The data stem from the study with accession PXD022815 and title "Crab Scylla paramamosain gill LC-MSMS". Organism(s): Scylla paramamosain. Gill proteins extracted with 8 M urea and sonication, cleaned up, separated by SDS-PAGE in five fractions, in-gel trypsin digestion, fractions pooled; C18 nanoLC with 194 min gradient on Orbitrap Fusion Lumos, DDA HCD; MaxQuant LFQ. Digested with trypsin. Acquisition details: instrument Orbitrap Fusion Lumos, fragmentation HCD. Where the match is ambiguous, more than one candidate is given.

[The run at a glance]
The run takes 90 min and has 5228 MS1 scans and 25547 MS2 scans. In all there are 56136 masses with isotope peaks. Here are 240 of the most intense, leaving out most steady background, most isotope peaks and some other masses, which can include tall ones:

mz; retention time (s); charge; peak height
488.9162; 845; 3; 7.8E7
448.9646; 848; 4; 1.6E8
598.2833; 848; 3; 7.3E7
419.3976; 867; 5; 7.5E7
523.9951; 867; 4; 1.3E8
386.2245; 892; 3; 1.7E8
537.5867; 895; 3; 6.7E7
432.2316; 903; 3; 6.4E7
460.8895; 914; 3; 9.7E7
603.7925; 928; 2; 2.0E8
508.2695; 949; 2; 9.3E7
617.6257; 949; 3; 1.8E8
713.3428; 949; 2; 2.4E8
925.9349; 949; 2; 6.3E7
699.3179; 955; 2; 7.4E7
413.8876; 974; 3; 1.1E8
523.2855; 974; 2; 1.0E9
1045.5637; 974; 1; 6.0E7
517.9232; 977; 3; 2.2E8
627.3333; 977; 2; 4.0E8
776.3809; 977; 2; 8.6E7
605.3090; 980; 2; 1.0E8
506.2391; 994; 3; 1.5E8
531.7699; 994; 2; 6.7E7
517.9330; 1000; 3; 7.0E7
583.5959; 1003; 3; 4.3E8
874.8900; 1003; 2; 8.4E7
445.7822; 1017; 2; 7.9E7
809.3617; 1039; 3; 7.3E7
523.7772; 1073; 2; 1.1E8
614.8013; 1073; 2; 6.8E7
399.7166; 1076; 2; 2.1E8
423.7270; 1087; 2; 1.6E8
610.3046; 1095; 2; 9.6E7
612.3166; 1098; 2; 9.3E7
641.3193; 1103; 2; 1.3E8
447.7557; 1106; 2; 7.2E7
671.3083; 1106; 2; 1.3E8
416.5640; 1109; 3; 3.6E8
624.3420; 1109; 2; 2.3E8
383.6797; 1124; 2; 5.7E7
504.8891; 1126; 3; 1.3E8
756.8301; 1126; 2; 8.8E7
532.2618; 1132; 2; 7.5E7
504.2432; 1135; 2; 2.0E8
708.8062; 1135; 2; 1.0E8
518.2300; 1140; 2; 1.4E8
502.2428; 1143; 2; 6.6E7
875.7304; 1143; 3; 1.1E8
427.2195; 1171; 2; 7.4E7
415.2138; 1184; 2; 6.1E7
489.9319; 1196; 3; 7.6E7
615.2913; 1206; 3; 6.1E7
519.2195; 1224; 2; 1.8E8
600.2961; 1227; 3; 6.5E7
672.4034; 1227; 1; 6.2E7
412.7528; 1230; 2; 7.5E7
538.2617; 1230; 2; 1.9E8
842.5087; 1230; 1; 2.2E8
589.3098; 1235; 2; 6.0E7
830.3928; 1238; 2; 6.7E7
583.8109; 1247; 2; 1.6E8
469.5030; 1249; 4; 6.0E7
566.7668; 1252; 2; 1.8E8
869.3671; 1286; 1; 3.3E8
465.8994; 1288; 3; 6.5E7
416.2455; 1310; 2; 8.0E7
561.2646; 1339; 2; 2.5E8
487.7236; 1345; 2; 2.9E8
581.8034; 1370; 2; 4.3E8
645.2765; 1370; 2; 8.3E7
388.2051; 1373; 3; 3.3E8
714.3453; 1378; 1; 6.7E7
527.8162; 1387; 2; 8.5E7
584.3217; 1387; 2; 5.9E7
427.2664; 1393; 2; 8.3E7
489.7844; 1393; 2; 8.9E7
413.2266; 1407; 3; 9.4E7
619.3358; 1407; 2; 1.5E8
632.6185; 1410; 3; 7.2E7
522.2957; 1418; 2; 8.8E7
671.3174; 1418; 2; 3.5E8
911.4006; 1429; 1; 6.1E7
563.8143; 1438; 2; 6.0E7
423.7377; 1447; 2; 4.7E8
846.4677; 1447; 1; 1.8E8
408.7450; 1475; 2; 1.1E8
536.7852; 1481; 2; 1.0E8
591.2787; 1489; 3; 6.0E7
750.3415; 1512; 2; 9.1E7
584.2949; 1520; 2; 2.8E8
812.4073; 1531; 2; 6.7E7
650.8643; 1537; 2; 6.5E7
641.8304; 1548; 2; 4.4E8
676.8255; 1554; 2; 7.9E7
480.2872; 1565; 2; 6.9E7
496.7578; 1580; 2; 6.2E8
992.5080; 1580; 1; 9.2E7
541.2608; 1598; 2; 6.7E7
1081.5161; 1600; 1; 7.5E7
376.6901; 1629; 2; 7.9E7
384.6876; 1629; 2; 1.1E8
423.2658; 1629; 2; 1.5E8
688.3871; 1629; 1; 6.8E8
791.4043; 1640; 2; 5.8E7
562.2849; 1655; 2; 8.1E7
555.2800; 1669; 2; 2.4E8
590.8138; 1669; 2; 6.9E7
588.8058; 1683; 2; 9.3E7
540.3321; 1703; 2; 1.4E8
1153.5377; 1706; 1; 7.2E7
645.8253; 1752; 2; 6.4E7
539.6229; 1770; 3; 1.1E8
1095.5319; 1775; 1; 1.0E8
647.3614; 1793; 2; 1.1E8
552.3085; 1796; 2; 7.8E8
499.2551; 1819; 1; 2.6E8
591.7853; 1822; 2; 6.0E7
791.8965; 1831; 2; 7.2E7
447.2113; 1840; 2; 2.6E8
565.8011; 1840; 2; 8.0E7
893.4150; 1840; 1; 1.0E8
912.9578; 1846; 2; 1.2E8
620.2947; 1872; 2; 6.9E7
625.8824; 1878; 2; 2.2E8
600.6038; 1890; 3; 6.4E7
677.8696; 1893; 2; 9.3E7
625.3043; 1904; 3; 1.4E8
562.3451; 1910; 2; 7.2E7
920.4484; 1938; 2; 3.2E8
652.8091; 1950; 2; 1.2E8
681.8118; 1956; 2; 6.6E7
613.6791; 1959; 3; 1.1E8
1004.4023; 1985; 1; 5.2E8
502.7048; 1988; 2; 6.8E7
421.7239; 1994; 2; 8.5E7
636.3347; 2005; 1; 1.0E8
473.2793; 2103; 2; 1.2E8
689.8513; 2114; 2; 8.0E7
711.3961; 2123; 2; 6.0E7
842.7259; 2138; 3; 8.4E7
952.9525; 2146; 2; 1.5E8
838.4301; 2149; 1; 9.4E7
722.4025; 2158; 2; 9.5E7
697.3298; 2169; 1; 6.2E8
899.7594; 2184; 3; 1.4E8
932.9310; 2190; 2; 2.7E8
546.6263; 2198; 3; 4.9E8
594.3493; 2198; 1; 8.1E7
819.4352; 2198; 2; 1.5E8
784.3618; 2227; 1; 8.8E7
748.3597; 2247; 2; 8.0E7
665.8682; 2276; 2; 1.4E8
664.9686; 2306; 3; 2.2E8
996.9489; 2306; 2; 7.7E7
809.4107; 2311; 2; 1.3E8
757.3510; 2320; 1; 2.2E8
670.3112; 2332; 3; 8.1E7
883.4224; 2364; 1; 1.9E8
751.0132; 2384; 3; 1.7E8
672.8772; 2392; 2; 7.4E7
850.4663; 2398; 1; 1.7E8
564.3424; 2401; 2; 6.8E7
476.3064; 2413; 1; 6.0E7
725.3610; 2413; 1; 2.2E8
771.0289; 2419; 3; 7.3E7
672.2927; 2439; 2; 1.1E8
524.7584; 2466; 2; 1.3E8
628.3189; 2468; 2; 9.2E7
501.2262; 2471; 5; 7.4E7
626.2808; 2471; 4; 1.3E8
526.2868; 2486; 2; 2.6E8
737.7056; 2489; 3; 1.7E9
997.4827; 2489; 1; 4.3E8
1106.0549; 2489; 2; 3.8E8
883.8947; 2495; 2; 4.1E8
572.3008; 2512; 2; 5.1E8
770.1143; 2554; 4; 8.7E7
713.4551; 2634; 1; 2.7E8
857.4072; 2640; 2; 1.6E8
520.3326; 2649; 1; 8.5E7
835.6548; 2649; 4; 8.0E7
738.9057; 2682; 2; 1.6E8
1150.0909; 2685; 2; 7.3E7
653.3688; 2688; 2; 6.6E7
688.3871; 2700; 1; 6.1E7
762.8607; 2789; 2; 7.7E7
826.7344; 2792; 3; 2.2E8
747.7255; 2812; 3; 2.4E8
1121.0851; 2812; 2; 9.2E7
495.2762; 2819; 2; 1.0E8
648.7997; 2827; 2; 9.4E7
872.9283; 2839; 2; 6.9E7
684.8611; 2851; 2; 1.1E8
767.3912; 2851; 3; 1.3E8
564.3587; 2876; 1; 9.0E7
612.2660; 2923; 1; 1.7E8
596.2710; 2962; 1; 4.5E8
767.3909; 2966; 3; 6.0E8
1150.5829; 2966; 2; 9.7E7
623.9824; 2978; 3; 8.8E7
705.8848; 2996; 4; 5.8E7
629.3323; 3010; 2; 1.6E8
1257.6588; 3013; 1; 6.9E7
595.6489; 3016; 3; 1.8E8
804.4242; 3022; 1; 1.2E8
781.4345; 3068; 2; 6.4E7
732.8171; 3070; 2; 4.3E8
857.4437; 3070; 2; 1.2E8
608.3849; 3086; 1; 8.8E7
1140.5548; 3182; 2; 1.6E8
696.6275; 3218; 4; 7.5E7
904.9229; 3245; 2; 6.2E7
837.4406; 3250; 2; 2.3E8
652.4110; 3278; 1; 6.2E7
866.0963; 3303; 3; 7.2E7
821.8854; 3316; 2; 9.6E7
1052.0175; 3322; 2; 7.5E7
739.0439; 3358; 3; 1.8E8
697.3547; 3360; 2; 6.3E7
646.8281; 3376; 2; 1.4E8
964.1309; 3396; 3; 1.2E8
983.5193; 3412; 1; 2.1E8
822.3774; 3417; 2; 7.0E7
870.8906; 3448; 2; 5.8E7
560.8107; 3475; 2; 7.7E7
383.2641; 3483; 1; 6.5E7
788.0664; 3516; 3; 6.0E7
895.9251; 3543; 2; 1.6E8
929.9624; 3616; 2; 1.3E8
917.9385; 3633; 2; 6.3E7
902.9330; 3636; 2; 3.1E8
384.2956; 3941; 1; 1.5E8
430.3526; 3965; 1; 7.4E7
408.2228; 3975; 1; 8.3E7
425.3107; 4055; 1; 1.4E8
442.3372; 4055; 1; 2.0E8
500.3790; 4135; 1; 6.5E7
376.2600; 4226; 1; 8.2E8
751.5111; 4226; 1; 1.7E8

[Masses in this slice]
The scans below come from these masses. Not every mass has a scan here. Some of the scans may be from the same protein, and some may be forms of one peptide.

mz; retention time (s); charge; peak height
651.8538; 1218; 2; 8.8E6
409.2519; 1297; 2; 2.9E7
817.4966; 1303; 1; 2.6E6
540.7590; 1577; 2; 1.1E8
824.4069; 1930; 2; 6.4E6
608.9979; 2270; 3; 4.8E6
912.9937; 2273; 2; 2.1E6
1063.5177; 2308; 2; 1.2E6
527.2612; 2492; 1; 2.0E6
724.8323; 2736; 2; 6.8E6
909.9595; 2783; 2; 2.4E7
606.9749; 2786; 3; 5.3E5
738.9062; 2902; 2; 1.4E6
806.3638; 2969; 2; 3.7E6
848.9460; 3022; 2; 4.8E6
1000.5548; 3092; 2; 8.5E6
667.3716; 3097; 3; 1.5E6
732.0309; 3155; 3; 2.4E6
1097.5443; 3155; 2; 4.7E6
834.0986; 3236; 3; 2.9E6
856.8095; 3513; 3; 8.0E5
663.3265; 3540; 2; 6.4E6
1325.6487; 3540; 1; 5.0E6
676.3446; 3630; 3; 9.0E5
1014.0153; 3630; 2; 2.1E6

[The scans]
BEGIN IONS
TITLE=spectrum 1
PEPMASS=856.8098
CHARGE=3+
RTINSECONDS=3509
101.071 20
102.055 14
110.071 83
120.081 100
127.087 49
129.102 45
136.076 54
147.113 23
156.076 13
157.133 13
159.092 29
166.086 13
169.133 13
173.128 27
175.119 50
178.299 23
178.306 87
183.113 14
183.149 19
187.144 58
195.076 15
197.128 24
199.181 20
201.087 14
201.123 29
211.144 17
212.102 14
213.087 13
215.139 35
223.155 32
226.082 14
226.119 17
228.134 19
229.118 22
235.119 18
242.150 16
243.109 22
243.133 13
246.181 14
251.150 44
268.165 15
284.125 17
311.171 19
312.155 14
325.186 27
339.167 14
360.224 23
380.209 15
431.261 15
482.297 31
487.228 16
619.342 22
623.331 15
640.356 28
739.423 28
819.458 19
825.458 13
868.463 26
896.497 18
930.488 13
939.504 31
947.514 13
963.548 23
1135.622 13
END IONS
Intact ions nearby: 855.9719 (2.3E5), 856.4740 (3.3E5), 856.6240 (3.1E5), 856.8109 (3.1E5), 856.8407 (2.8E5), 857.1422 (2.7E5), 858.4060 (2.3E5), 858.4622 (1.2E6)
Suggested sequence: HLFK(+43.01)AVEALTLNQLQSLSTANVK
Probability correct: 90%
Protein: Clotting protein (A0A3G1VUM8)
Annotation:
immonium Q: 101.071
immonium E: 102.055
immonium H: 110.071
immonium F: 120.081
y1-H2O: 129.102
y1: 147.113
a2: 223.155
y2: 246.181
b2: 251.150
y3: 360.224
b3-H2O: 380.209
y4: 431.261
y6: 619.342
b5-NH3: 623.331
b5: 640.356
b6: 739.423
y8: 819.458
b7: 868.463
y9-NH3: 930.488
b8: 939.504
y9: 947.514
b10-H2O: 1135.622

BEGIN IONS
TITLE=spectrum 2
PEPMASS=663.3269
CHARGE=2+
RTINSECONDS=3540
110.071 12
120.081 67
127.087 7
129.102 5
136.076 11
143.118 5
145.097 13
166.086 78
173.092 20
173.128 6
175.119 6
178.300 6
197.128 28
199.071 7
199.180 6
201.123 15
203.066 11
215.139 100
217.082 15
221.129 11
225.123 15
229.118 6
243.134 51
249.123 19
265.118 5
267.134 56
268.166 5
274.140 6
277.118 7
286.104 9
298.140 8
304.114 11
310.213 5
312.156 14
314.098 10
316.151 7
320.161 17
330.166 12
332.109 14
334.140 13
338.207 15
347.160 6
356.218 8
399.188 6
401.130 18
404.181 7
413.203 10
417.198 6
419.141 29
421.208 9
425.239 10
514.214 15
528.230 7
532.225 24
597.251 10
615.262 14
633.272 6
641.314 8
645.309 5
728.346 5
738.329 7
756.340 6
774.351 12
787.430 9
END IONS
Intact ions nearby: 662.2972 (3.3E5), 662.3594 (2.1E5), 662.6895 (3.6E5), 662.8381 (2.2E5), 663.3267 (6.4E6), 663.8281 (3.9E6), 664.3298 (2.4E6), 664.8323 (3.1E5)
Suggested sequence: ELLSDTDLTATF
Probability correct: 90%
Protein: Clotting protein (A0A3G1VUM8)
Annotation:
immonium F: 120.081
int. TA-CO: 145.097
y1: 166.086
int. TA: 173.092
int. LS-CO: 173.128
int. DT-H2O: 199.071
int. LS: 201.123
int. SD: 203.066
a2: 215.139
int. DT: 217.082
b2-H2O: 225.123
int. DL: 229.118
b2: 243.134
y2-H2O: 249.123
y2: 267.134
int. TAT: 274.140
int. SDT-H2O: 286.104
int. LSD-H2O: 298.140
int. SDT: 304.114
int. TDL-H2O: 312.156
int. DTD-H2O: 314.098
int. LSD: 316.151
y3-H2O: 320.161
int. TDL: 330.166
int. DTD: 332.109
b3-H2O: 338.207
b3: 356.218
int. LSDT: 417.198
int. SDTD: 419.141
y4-H2O: 421.208
b4-H2O: 425.239
b6-H2O: 641.314
b7-H2O: 756.340
b7: 774.351

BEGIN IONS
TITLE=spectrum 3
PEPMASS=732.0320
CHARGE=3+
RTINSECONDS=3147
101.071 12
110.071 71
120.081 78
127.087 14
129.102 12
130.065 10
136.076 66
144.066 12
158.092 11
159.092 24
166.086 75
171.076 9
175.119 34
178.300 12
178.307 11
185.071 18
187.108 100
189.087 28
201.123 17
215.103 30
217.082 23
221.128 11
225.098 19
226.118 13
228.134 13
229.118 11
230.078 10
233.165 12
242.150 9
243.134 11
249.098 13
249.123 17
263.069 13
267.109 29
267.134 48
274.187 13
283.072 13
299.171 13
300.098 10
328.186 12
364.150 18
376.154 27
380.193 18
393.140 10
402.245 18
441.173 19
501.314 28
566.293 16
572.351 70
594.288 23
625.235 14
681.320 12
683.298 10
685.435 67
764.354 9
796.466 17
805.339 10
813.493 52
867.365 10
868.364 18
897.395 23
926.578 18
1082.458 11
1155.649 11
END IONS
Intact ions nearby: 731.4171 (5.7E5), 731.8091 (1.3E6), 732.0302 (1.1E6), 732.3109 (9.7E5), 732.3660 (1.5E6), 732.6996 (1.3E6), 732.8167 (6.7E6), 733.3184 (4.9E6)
Suggested sequence: LDM(+15.99)VSNEAYNDLQIAVQVR
Probability correct: 99%
Protein: Clotting protein (A0A3G1VUM8)
Annotation:
immonium Q: 101.071
immonium Y: 136.076
y1-NH3: 158.092
y1: 175.119
a2: 201.123
b2: 229.118
y2: 274.187
int. AVQ: 299.171
int. EAY: 364.150
b3: 376.154
int. YND: 393.140
y3: 402.245
y4: 501.314
y5: 572.351
y6: 685.435
y7-NH3: 796.466
b7: 805.339
y7: 813.493
y8: 926.578
y10: 1155.649

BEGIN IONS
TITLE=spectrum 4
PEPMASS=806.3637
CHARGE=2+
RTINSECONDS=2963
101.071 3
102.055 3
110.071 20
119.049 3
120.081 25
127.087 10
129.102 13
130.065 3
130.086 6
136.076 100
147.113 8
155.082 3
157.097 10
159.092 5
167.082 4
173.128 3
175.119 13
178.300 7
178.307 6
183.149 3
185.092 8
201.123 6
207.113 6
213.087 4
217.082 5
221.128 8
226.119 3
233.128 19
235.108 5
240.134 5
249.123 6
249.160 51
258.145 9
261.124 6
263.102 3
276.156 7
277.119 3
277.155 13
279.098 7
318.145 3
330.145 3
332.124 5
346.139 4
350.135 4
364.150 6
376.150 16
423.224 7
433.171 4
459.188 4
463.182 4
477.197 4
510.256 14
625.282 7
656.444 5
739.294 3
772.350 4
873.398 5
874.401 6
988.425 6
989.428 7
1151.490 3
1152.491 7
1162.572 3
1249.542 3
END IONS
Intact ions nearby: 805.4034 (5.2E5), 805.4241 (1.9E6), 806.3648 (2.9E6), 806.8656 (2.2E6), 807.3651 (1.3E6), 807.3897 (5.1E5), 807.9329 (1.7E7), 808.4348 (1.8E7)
Suggested sequence: YLSPYDTFDSFEK
Probability correct: 99%
Protein: Clotting protein (A0A3G1VUM8)
Annotation:
immonium E: 102.055
immonium F: 120.081
y1-H2O: 129.102
y1-NH3: 130.086
immonium Y: 136.076
y1: 147.113
int. SP-CO: 157.097
int. SP-H2O: 167.082
int. LS-CO: 173.128
int. SP: 185.092
int. LS: 201.123
int. SF-CO: 207.113
int. DT: 217.082
int. TF-CO: 221.128
int. PY-CO: 233.128
int. SF: 235.108
int. TF: 249.123
a2: 249.160
y2-H2O: 258.145
int. PY: 261.124
int. FD: 263.102
y2: 276.156
int. FE: 277.119
b2: 277.155
int. YD: 279.098
int. FDS-H2O: 332.124
int. DTF-H2O: 346.139
int. FDS: 350.135
int. DTF: 364.150
int. PYD: 376.150
y3: 423.224
int. SPYD: 463.182
int. PYDT: 477.197
y4: 510.256
y5: 625.282
int. PYDTFD: 739.294
y6: 772.350
y7: 873.398
y8: 988.425
y8 iso1: 989.428
y9: 1151.490

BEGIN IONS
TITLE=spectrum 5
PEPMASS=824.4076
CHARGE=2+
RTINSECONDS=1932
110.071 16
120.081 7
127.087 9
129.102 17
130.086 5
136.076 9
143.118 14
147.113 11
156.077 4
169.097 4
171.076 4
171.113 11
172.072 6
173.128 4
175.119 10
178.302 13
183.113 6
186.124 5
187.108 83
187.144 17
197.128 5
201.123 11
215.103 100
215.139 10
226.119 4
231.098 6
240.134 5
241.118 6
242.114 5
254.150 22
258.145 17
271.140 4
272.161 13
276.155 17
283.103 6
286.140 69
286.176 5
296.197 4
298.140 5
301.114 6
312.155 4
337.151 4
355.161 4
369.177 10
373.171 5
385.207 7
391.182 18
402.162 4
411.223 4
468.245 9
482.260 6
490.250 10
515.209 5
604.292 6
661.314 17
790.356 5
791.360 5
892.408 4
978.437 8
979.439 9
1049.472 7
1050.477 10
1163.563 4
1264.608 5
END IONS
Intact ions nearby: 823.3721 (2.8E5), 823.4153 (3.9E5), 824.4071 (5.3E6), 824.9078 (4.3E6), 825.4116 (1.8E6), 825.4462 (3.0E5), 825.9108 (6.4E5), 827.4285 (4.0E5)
Suggested sequence: DVAVTLASTEGNVDEK
Probability correct: 99%
Protein: Clotting protein (A0A3G1VUM8)
Annotation:
y1-H2O: 129.102
y1-NH3: 130.086
int. VA-CO: 143.118
y1: 147.113
int. VA: 171.113
int. GN: 172.072
int. VT-CO: 173.128
int. VT-H2O: 183.113
a2: 187.108
int. TL-CO: 187.144
int. TL-H2O: 197.128
int. VT: 201.123
b2: 215.103
int. TL: 215.139
int. TE: 231.098
int. AVT-H2O: 254.150
a3: 258.145
int. GNV: 271.140
int. AVT: 272.161
y2: 276.155
int. EGN-H2O: 283.103
b3: 286.140
int. TLA: 286.176
int. EGN: 301.114
y3-H2O: 373.171
b4: 385.207
y3: 391.182
int. TEGN: 402.162
b5-H2O: 468.245
y4: 490.250
y5: 604.292
y6: 661.314
y7: 790.356
y9: 978.437
y9 iso1: 979.439
y10: 1049.472

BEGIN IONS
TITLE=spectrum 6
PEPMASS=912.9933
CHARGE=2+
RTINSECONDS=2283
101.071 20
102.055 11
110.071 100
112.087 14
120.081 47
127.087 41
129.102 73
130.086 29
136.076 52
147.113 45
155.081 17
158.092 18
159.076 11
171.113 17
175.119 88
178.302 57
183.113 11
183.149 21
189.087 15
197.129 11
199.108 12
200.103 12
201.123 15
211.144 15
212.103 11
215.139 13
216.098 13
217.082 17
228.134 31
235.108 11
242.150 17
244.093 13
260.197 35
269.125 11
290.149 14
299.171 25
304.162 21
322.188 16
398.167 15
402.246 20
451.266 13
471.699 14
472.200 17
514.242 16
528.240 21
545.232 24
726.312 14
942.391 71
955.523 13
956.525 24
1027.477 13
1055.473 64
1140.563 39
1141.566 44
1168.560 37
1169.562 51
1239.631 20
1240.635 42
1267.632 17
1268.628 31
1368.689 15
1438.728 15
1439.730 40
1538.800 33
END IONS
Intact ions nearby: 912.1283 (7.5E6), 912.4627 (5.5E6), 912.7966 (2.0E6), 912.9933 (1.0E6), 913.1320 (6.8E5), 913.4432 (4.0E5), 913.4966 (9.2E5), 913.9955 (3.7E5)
Suggested sequence: SEGDRPGNELIVQAVLK
Probability correct: 99%
Protein: Clotting protein (A0A3G1VUM8)
Annotation:
immonium Q: 101.071
immonium E: 102.055
immonium R-NH3: 112.087
y1-H2O: 129.102
y1-NH3: 130.086
y1: 147.113
a2: 189.087
b2: 217.082
y2: 260.197
int. PGN: 269.125
int. VQA: 299.171
int. PGNE: 398.167
b9 2+: 471.699
b10 2+: 528.240
b5: 545.232
b9: 942.391
a10: 1027.477
b10: 1055.473
a11: 1140.563
a11 iso1: 1141.566
b11: 1168.560
b11 iso1: 1169.562
a12: 1239.631
b12: 1267.632

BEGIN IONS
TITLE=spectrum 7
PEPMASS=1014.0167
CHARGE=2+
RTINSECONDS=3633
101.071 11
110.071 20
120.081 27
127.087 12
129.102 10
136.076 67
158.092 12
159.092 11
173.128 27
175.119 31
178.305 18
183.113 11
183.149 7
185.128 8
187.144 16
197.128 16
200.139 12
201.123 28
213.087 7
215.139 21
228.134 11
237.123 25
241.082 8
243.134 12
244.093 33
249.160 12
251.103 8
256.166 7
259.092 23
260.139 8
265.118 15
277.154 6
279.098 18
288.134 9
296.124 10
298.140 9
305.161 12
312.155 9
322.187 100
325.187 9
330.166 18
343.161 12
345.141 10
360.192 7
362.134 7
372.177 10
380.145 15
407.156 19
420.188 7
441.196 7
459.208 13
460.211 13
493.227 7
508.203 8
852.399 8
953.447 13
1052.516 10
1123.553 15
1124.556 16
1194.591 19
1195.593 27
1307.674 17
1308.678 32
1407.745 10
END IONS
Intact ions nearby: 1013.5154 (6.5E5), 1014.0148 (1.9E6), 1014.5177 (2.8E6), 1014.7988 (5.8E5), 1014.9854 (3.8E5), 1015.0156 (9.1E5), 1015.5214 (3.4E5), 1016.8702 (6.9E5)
Suggested sequence: LTYDQVIAAVTWTQDFR
Probability correct: 99%
Protein: Clotting protein (A0A3G1VUM8)
Annotation:
immonium Q: 101.071
immonium F: 120.081
immonium Y: 136.076
y1-NH3: 158.092
immonium W: 159.092
int. VT-CO: 173.128
y1: 175.119
int. VT-H2O: 183.113
int. IA: 185.128
a2: 187.144
b2-H2O: 197.128
int. QV-CO: 200.139
int. VT: 201.123
b2: 215.139
int. QV: 228.134
int. TY-CO: 237.123
int. DQ: 244.093
int. YD-CO: 251.103
int. IAA: 256.166
int. TW-CO: 260.139
int. TY: 265.118
int. YD: 279.098
int. TW: 288.134
y2-NH3: 305.161
y2: 322.187
int. DQV: 343.161
int. TQD: 345.141
b3-H2O: 360.192
int. TYD-H2O: 362.134
int. TYD: 380.145
int. YDQ: 407.156
y3-NH3: 420.188
b4: 493.227
int. TYDQ: 508.203
y6: 852.399
y7: 953.447
y8: 1052.516
y9: 1123.553
y9 iso1: 1124.556
y10: 1194.591
y10 iso1: 1195.593
y11: 1307.674

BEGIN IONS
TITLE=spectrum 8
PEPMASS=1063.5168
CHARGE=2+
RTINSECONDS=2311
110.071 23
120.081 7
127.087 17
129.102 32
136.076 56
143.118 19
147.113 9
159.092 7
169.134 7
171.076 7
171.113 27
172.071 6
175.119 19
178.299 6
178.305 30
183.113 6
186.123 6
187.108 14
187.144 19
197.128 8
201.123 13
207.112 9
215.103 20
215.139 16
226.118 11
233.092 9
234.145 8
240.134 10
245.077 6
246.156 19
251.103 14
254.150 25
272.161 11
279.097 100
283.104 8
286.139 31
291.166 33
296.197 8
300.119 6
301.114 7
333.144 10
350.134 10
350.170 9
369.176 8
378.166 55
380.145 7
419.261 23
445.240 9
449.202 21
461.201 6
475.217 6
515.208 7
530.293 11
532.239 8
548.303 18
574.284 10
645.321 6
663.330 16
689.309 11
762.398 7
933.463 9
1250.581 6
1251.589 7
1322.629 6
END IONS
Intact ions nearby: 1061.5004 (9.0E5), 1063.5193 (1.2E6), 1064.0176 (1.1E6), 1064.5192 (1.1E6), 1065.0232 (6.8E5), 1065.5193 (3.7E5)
Suggested sequence: not identified

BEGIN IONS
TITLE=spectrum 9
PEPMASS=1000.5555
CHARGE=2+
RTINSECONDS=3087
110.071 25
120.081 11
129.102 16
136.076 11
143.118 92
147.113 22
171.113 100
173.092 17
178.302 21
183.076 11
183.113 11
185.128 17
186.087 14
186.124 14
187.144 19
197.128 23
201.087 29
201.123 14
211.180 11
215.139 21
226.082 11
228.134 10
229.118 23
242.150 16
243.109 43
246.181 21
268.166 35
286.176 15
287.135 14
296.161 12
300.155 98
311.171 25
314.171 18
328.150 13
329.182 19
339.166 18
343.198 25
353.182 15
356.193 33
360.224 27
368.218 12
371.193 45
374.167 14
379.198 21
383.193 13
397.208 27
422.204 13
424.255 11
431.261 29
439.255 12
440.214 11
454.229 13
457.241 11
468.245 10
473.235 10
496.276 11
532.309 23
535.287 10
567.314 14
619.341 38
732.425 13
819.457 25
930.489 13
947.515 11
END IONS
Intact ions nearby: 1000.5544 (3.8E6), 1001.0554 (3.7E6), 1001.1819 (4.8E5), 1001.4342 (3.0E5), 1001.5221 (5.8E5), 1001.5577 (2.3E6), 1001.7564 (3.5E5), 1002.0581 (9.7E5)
Relative to scan 1, the neutral mass is about 568.31 Da lighter. Recurring here: scan 1's y1, y2, y3, y4, y6, y8 and y9. Moved by the same mass: scan 1's b6 to 171.113 (b2 here), b7 to 300.155 (b3 here), b8 to 371.193 (b4 here).
Suggested sequence: AVEALTLNQLQSLSTANVK
Probability correct: 99%
Protein: Clotting protein (A0A3G1VUM8)
Annotation:
y1-H2O: 129.102
a2: 143.118
y1: 147.113
b2: 171.113
int. TA: 173.092
int. EA-H2O: 183.076
int. SL-H2O: 183.113
int. AL: 185.128
int. AN: 186.087
int. LT-CO: 187.144
int. LT-H2O: 197.128
int. EA: 201.087
int. SL: 201.123
int. LT: 215.139
int. LN: 228.134
int. VE: 229.118
int. QL: 242.150
int. NQ: 243.109
y2: 246.181
int. ALT-H2O: 268.166
int. ALT: 286.176
int. TAN: 287.135
int. EAL-H2O: 296.161
b3: 300.155
int. TLN-H2O: 311.171
int. EAL: 314.171
int. TLN: 329.182
y3-NH3: 343.198
b4-H2O: 353.182
int. LNQ: 356.193
y3: 360.224
b4: 371.193
int. STAN: 374.167
y4: 431.261
int. TLNQ: 457.241
y5: 532.309
b6-H2O: 567.314
y6: 619.341
y7: 732.425
y8: 819.457
y9-NH3: 930.489
y9: 947.515

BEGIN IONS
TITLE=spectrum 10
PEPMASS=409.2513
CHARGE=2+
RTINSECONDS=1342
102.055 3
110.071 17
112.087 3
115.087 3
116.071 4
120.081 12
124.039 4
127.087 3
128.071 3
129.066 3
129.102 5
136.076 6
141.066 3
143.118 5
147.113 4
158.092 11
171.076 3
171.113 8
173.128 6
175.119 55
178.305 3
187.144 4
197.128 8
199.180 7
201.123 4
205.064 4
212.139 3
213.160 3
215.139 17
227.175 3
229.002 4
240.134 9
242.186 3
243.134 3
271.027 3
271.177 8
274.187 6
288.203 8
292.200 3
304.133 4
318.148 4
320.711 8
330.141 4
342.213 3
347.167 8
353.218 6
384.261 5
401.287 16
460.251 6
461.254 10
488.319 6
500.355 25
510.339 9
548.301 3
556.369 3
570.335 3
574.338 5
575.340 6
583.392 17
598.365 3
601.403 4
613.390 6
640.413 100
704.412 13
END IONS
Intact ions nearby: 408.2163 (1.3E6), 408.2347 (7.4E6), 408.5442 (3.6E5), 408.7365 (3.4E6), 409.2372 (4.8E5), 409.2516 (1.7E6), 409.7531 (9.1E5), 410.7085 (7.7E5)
Suggested sequence: IGM(+15.99)VLIR
Probability correct: 99%
Protein: Clotting protein (A0A3G1VUM8)
Annotation:
immonium R-NH3: 112.087
a2: 143.118
y1-NH3: 158.092
b2: 171.113
y1: 175.119
y2-NH3: 271.177
y2: 288.203
int. GM(+15.99)V: 304.133
b3: 318.148
b4-CH4SO: 353.218
y3-NH3: 384.261
y3: 401.287
y4: 500.355
y5-CH4SO: 583.392
y6-CH4SO: 640.413
y6: 704.412

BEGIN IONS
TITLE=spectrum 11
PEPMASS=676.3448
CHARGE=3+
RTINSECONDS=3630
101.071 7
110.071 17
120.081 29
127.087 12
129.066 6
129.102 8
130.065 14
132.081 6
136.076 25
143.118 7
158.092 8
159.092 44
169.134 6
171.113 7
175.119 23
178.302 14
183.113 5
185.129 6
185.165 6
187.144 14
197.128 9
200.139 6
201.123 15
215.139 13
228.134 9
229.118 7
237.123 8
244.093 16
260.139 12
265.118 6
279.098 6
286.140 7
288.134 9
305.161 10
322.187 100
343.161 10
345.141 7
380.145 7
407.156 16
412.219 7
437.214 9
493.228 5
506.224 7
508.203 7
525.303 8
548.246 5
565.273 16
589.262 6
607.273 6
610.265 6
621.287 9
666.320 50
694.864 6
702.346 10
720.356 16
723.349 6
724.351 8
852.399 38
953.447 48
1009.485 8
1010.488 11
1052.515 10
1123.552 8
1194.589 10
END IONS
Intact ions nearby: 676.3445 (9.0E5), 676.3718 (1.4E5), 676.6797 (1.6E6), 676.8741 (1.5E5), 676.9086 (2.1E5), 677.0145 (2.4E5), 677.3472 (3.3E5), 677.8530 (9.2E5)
Same neutral mass as scan 7, in a different charge state and at about the same time. The peaks in common include that scan's b4, y1, y2, y6, y7, y8, y9 and y10.
Suggested sequence: LTYDQVIAAVTWTQDFR
Probability correct: 99%
Protein: Clotting protein (A0A3G1VUM8)
Annotation:
immonium Q: 101.071
immonium F: 120.081
immonium Y: 136.076
int. AV-CO: 143.118
y1-NH3: 158.092
immonium W: 159.092
int. AV: 171.113
y1: 175.119
int. VT-H2O: 183.113
int. IA: 185.129
a2: 187.144
b2-H2O: 197.128
int. QV-CO: 200.139
int. VT: 201.123
b2: 215.139
int. QV: 228.134
int. TY-CO: 237.123
int. DQ: 244.093
int. TW-CO: 260.139
int. TY: 265.118
int. YD: 279.098
int. TW: 288.134
y2-NH3: 305.161
y2: 322.187
int. DQV: 343.161
int. TQD: 345.141
int. TYD: 380.145
int. YDQ: 407.156
y3: 437.214
b4: 493.228
int. YDQV: 506.224
int. TYDQ: 508.203
y4-NH3: 548.246
y4: 565.273
b5: 621.287
y5: 666.320
y12-H2O 2+: 694.864
b6-H2O: 702.346
b6: 720.356
y6: 852.399
y7: 953.447
y8: 1052.515
y9: 1123.552
y10: 1194.589

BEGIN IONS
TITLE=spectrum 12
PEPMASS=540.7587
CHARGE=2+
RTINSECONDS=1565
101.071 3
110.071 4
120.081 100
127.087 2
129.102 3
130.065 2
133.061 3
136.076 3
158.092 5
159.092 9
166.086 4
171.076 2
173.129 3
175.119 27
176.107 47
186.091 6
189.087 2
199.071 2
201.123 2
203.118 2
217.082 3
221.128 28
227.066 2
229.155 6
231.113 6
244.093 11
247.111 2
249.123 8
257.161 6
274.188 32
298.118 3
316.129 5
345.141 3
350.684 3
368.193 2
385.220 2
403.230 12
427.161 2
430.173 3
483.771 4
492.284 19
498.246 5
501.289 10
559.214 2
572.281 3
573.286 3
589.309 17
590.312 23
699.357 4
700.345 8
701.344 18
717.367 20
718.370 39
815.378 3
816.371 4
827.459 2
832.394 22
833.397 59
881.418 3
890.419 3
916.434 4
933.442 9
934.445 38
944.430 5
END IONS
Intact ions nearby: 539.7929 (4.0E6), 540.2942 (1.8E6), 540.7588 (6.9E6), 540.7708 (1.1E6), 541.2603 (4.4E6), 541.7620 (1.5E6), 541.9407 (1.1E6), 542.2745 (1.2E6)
Suggested sequence: FTDQWEVR
Probability correct: 99%
Protein: Clotting protein (A0A3G1VUM8)
Annotation:
immonium Q: 101.071
immonium F: 120.081
y1-NH3: 158.092
immonium W: 159.092
y1: 175.119
int. TD-CO: 189.087
int. TD-H2O: 199.071
int. TD: 217.082
a2: 221.128
b2-H2O: 231.113
int. DQ: 244.093
b2: 249.123
y2-NH3: 257.161
y2: 274.188
int. WE-H2O: 298.118
int. WE: 316.129
int. TDQ: 345.141
y3-H2O: 385.220
y3: 403.230
int. DQW: 430.173
int. DQWE: 559.214
y4-NH3: 572.281
y4: 589.309
y5-H2O: 699.357
y5-NH3: 700.345
y5: 717.367
y6: 832.394
y7: 933.442

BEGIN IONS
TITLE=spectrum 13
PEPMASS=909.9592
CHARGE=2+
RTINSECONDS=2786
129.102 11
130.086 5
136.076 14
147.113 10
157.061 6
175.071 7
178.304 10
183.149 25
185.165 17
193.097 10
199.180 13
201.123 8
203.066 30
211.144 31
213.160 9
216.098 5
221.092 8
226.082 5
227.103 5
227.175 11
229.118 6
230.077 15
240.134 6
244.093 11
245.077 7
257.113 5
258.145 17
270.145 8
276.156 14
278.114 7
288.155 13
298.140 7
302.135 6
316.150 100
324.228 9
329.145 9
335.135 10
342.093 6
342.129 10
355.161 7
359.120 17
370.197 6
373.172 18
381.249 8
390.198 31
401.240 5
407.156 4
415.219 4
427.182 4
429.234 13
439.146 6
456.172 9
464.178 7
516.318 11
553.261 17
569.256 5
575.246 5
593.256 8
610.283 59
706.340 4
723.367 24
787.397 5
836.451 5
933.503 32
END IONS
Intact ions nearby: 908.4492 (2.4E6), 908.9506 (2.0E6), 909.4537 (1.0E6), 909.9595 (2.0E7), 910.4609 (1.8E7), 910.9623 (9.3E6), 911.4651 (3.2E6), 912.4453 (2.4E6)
Suggested sequence: SDILVNDEPLIGYNEK
Probability correct: 99%
Protein: Clotting protein (A0A3G1VUM8)
Annotation:
y1-H2O: 129.102
y1-NH3: 130.086
immonium Y: 136.076
y1: 147.113
a2: 175.071
int. PL-CO: 183.149
int. LV-CO: 185.165
int. GY-CO: 193.097
int. IL-CO: 199.180
int. DI-CO: 201.123
b2: 203.066
int. PL: 211.144
int. LV: 213.160
int. NE-CO: 216.098
int. GY: 221.092
int. NE-H2O: 226.082
int. EP: 227.103
int. IL: 227.175
int. DI: 229.118
int. ND: 230.077
int. NE: 244.093
int. DE: 245.077
y2-H2O: 258.145
y2: 276.156
int. YN: 278.114
a3: 288.155
b3-H2O: 298.140
b3: 316.150
int. PLI: 324.228
int. VND: 329.145
int. GYN: 335.135
int. DEP: 342.129
int. NDE: 359.120
y3-NH3: 373.172
int. PLIG: 381.249
y3: 390.198
a4: 401.240
int. YNE: 407.156
b4: 429.234
int. NDEP: 456.172
int. GYNE: 464.178
y4: 553.261
y5-NH3: 593.256
y5: 610.283
y6-NH3: 706.340
y6: 723.367
y7: 836.451
y8: 933.503

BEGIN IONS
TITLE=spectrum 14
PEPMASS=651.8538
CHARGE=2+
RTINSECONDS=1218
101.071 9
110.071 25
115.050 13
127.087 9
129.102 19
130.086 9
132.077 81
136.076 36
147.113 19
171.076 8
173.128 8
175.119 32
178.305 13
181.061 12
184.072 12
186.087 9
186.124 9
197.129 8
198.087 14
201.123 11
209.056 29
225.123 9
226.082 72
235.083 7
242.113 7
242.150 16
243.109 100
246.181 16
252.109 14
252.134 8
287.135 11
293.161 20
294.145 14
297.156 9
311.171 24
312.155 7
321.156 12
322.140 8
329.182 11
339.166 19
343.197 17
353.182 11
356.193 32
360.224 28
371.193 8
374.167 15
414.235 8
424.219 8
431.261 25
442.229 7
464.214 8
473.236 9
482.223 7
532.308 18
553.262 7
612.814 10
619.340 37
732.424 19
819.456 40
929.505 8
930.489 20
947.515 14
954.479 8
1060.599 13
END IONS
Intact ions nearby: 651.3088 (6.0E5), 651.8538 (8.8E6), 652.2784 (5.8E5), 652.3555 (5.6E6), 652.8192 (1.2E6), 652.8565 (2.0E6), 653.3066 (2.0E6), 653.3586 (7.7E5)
Relative to scan 9, this peptide measures about 697.40 Da lighter. Shared peaks include scan 9's y2, y3, y4, y5, y6, y7, y8 and y9.
Suggested sequence: NQLQSLSTANVK
Probability correct: 99%
Protein: Clotting protein (A0A3G1VUM8)
Annotation:
immonium Q: 101.071
y1-H2O: 129.102
y1-NH3: 130.086
y1: 147.113
int. SL-CO: 173.128
int. AN: 186.087
int. SL: 201.123
b2-NH3: 226.082
int. QL: 242.150
b2: 243.109
y2: 246.181
int. TAN: 287.135
int. LQS-H2O: 311.171
int. LQS: 329.182
b3-NH3: 339.166
y3-NH3: 343.197
b3: 356.193
y3: 360.224
int. STAN: 374.167
y4-NH3: 414.235
y4: 431.261
y5: 532.308
y6: 619.340
y7: 732.424
y8: 819.456
y9-H2O: 929.505
y9-NH3: 930.489
y9: 947.515
y10: 1060.599

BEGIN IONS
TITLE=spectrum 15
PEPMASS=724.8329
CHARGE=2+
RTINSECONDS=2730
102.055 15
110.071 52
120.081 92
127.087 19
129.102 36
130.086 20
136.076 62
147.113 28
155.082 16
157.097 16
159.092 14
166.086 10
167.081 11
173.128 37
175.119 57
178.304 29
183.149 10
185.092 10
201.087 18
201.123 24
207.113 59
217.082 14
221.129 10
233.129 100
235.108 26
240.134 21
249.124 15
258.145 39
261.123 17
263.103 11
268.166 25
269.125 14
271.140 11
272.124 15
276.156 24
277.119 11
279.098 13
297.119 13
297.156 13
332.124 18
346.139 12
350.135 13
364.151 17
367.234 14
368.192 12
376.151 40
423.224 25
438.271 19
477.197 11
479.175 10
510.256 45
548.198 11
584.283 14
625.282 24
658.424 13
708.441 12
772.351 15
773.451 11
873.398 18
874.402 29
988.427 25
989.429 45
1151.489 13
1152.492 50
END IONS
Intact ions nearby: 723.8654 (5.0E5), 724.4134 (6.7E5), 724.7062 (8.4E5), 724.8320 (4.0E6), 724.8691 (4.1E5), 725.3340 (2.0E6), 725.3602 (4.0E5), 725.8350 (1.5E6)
Relative to scan 4, this peptide measures about 163.06 Da lighter. The peaks in common include that scan's y2, y3, y4, y5, y6, y7, y8 and y9.
Suggested sequence: LSPYDTFDSFEK
Probability correct: 99%
Protein: Clotting protein (A0A3G1VUM8)
Annotation:
immonium E: 102.055
immonium F: 120.081
y1-H2O: 129.102
y1-NH3: 130.086
immonium Y: 136.076
y1: 147.113
a2: 173.128
b2: 201.123
y2-H2O: 258.145
y2: 276.156
int. FDS-H2O: 332.124
int. DTF-H2O: 346.139
int. FDS: 350.135
int. DTF: 364.151
int. PYD: 376.151
y3: 423.224
int. PYDT: 477.197
int. DTFD: 479.175
y4: 510.256
y5: 625.282
y6: 772.351
y7: 873.398
y8: 988.427
y9: 1151.489

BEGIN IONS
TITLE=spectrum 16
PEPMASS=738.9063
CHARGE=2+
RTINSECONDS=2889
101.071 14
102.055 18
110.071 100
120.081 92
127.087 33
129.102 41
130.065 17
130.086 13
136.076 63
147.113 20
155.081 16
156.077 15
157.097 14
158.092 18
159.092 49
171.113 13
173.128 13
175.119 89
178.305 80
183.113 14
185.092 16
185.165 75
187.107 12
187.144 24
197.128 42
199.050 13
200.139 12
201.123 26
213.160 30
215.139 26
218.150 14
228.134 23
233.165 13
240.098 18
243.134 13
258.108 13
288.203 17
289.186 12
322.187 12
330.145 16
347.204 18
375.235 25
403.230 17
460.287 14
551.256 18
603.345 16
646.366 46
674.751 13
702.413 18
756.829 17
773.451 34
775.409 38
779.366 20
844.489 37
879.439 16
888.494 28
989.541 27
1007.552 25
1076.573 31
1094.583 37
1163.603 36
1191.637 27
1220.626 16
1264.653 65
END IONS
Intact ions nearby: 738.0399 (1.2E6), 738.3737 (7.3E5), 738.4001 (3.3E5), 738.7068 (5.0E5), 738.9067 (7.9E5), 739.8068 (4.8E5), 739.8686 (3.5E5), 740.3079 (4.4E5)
Suggested sequence: LTAPSYAAVIDVTR
Probability correct: 99%
Protein: Clotting protein (A0A3G1VUM8)
Annotation:
immonium Y: 136.076
y1-NH3: 158.092
y1: 175.119
a2: 187.144
b2-H2O: 197.128
b2: 215.139
y3: 375.235
y5: 603.345
y6: 702.413
y7: 773.451
y8: 844.489
y9-H2O: 989.541
y9: 1007.552
y10-H2O: 1076.573
y10: 1094.583
y11: 1191.637

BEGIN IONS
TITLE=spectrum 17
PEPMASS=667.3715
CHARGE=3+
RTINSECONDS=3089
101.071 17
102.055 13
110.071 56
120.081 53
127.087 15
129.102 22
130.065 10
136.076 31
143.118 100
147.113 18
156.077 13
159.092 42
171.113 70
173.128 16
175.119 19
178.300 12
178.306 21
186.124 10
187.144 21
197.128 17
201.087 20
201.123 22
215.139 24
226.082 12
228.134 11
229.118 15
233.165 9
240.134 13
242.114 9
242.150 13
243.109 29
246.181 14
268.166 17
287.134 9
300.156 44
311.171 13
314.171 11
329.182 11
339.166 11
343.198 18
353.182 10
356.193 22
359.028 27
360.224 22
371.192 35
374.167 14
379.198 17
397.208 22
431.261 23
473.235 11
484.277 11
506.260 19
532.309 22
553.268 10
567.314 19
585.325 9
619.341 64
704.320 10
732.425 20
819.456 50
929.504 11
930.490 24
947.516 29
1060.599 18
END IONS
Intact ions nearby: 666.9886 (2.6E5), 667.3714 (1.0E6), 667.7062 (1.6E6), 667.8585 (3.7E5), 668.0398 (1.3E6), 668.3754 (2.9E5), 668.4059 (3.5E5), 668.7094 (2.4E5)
Same neutral mass as scan 9, at another charge and at about the same time. Recurring here: scan 9's y2, y3, y4, y5, y6, y7, y8 and y9.
Suggested sequence: AVEALTLNQLQSLSTANVK
Probability correct: 99%
Protein: Clotting protein (A0A3G1VUM8)
Annotation:
immonium Q: 101.071
immonium E: 102.055
y1-H2O: 129.102
a2: 143.118
y1: 147.113
b2: 171.113
int. SL-CO: 173.128
int. LT-CO: 187.144
int. LT-H2O: 197.128
int. EA: 201.087
int. SL: 201.123
int. LT: 215.139
int. LN: 228.134
int. VE: 229.118
int. QL: 242.150
int. NQ: 243.109
y2: 246.181
int. TAN: 287.134
b3: 300.156
int. TLN-H2O: 311.171
int. EAL: 314.171
int. TLN: 329.182
y3-NH3: 343.198
b4-H2O: 353.182
int. LNQ: 356.193
y3: 360.224
b4: 371.192
int. STAN: 374.167
y4: 431.261
b5: 484.277
y5: 532.309
b6-H2O: 567.314
b6: 585.325
y6: 619.341
y7: 732.425
y8: 819.456
y9-H2O: 929.504
y9-NH3: 930.490
y9: 947.516
y10: 1060.599

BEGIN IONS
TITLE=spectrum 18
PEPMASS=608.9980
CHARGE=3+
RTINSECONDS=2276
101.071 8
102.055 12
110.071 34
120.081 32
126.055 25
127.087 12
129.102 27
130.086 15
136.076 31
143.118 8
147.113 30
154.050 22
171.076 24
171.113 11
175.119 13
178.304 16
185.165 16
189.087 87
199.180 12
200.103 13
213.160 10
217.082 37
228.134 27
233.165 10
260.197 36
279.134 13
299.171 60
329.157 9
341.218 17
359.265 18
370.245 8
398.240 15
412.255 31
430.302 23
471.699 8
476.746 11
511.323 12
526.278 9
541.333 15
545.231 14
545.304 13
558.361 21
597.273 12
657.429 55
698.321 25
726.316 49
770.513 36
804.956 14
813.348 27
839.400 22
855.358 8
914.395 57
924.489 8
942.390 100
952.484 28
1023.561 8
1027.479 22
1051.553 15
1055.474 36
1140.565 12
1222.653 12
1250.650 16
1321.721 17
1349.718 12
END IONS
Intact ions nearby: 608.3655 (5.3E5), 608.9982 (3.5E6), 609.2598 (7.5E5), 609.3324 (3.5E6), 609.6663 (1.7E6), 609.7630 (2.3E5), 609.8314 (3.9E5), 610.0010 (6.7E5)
Same neutral mass as scan 6, at another charge and at about the same time. The peaks in common include scan 6's b2, b5, b9, b9 2+, b10, y1 and y2.
Suggested sequence: SEGDRPGNELIVQAVLK
Probability correct: 99%
Protein: Clotting protein (A0A3G1VUM8)
Annotation:
immonium Q: 101.071
immonium E: 102.055
y1-H2O: 129.102
y1-NH3: 130.086
y1: 147.113
a2: 189.087
b2: 217.082
y2: 260.197
int. VQA: 299.171
int. GDR: 329.157
int. IVQ: 341.218
y3: 359.265
int. VQAV: 398.240
int. IVQA: 412.255
y4: 430.302
b9 2+: 471.699
y5-NH3: 541.333
b5: 545.231
y5: 558.361
y6: 657.429
y7: 770.513
y15 2+: 804.956
b8: 813.348
a9: 914.395
b9: 942.390
a10: 1027.479
b10: 1055.474

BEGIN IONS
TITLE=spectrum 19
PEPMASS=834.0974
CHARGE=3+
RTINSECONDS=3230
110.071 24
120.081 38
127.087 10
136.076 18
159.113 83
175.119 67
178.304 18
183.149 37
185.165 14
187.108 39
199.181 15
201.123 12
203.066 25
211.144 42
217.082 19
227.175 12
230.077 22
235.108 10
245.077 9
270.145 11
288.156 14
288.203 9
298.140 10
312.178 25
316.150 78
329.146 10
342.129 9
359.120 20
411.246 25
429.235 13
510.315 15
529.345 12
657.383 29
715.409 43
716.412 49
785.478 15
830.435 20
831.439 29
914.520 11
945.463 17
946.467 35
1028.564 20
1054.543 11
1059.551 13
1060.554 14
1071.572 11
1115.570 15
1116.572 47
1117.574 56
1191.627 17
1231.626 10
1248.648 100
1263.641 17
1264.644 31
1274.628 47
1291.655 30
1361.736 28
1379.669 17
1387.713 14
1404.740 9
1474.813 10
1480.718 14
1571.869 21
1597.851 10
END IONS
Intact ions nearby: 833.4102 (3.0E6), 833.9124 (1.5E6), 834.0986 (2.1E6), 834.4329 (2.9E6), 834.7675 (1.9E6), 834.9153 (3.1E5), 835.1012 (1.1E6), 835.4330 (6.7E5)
Suggested sequence: unknown

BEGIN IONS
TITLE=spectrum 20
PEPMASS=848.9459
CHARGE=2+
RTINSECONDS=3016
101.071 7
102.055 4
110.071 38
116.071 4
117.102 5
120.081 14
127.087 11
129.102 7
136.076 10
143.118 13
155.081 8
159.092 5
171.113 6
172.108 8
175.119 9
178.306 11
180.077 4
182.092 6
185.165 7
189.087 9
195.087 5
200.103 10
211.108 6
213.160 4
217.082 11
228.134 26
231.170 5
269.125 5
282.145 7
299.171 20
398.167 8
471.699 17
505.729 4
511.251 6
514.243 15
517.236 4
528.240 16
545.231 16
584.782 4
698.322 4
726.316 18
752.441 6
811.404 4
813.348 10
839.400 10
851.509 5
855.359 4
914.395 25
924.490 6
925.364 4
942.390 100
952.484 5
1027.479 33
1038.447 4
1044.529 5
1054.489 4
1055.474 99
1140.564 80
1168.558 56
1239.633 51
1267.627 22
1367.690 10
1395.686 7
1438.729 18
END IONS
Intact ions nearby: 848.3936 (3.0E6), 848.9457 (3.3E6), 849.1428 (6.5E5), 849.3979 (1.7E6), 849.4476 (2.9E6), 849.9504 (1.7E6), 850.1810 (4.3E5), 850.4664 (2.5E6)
Relative to scan 6, the neutral mass is about 128.09 Da lighter. Recurring here: scan 6's b2, b5, b9, b9 2+, b10, b10 2+, b11 and b12.
Suggested sequence: SEGDRPGNELIVQAVL
Probability correct: 99%
Protein: Clotting protein (A0A3G1VUM8)
Annotation:
immonium Q: 101.071
immonium E: 102.055
int. PG-CO: 127.087
int. AV-CO: 143.118
int. PG: 155.081
int. AV: 171.113
int. QA-CO: 172.108
a2: 189.087
int. QA: 200.103
y2-H2O: 213.160
b2: 217.082
int. VQ: 228.134
y2: 231.170
int. PGN: 269.125
int. VQA: 299.171
int. PGNE: 398.167
b9 2+: 471.699
int. PGNEL: 511.251
a5: 517.236
b10 2+: 528.240
b5: 545.231
b11 2+: 584.782
b8: 813.348
a9: 914.395
b9-NH3: 925.364
b9: 942.390
a10: 1027.479
b10-NH3: 1038.447
b10: 1055.474
a11: 1140.564
b11: 1168.558
a12: 1239.633
b12: 1267.627
a13: 1367.690
b13: 1395.686

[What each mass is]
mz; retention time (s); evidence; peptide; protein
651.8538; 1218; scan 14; NQLQSLSTANVK; Clotting protein (A0A3G1VUM8)
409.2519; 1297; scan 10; IGM(+15.99)VLIR; Clotting protein (A0A3G1VUM8)
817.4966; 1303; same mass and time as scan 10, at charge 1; IGM(+15.99)VLIR; Clotting protein (A0A3G1VUM8)
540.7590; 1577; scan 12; FTDQWEVR; Clotting protein (A0A3G1VUM8)
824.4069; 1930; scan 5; DVAVTLASTEGNVDEK; Clotting protein (A0A3G1VUM8)
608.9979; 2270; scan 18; SEGDRPGNELIVQAVLK; Clotting protein (A0A3G1VUM8)
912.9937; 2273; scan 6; SEGDRPGNELIVQAVLK; Clotting protein (A0A3G1VUM8)
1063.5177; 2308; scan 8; no label; -
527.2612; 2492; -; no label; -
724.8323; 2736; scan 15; LSPYDTFDSFEK; Clotting protein (A0A3G1VUM8)
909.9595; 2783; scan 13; SDILVNDEPLIGYNEK; Clotting protein (A0A3G1VUM8)
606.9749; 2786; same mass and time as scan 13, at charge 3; SDILVNDEPLIGYNEK; Clotting protein (A0A3G1VUM8)
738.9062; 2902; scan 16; LTAPSYAAVIDVTR; Clotting protein (A0A3G1VUM8)
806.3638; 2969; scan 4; YLSPYDTFDSFEK; Clotting protein (A0A3G1VUM8)
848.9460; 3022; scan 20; SEGDRPGNELIVQAVL; Clotting protein (A0A3G1VUM8)
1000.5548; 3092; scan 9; AVEALTLNQLQSLSTANVK; Clotting protein (A0A3G1VUM8)
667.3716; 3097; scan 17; AVEALTLNQLQSLSTANVK; Clotting protein (A0A3G1VUM8)
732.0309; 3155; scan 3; LDM(+15.99)VSNEAYNDLQIAVQVR; Clotting protein (A0A3G1VUM8)
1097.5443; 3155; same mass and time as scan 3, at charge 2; LDM(+15.99)VSNEAYNDLQIAVQVR; Clotting protein (A0A3G1VUM8)
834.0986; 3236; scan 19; no label; -
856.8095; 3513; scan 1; HLFK(+43.01)AVEALTLNQLQSLSTANVK; Clotting protein (A0A3G1VUM8)
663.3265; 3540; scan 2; ELLSDTDLTATF; Clotting protein (A0A3G1VUM8)
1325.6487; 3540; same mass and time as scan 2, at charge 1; ELLSDTDLTATF; Clotting protein (A0A3G1VUM8)
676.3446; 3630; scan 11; LTYDQVIAAVTWTQDFR; Clotting protein (A0A3G1VUM8)
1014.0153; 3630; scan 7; LTYDQVIAAVTWTQDFR; Clotting protein (A0A3G1VUM8)

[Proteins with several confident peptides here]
- Scans 1, 2, 3, 4, 5, 6, 7, 9, 10, 11, 12, 13, 14, 15, 16, 17, 18 and 20: 15 peptides of Clotting protein (A0A3G1VUM8). These scans cover residues 1150-1165, 1207-1218, 1268-1324, 1348-1360, 1396-1452 and 1466-1472 of its 1537 residues.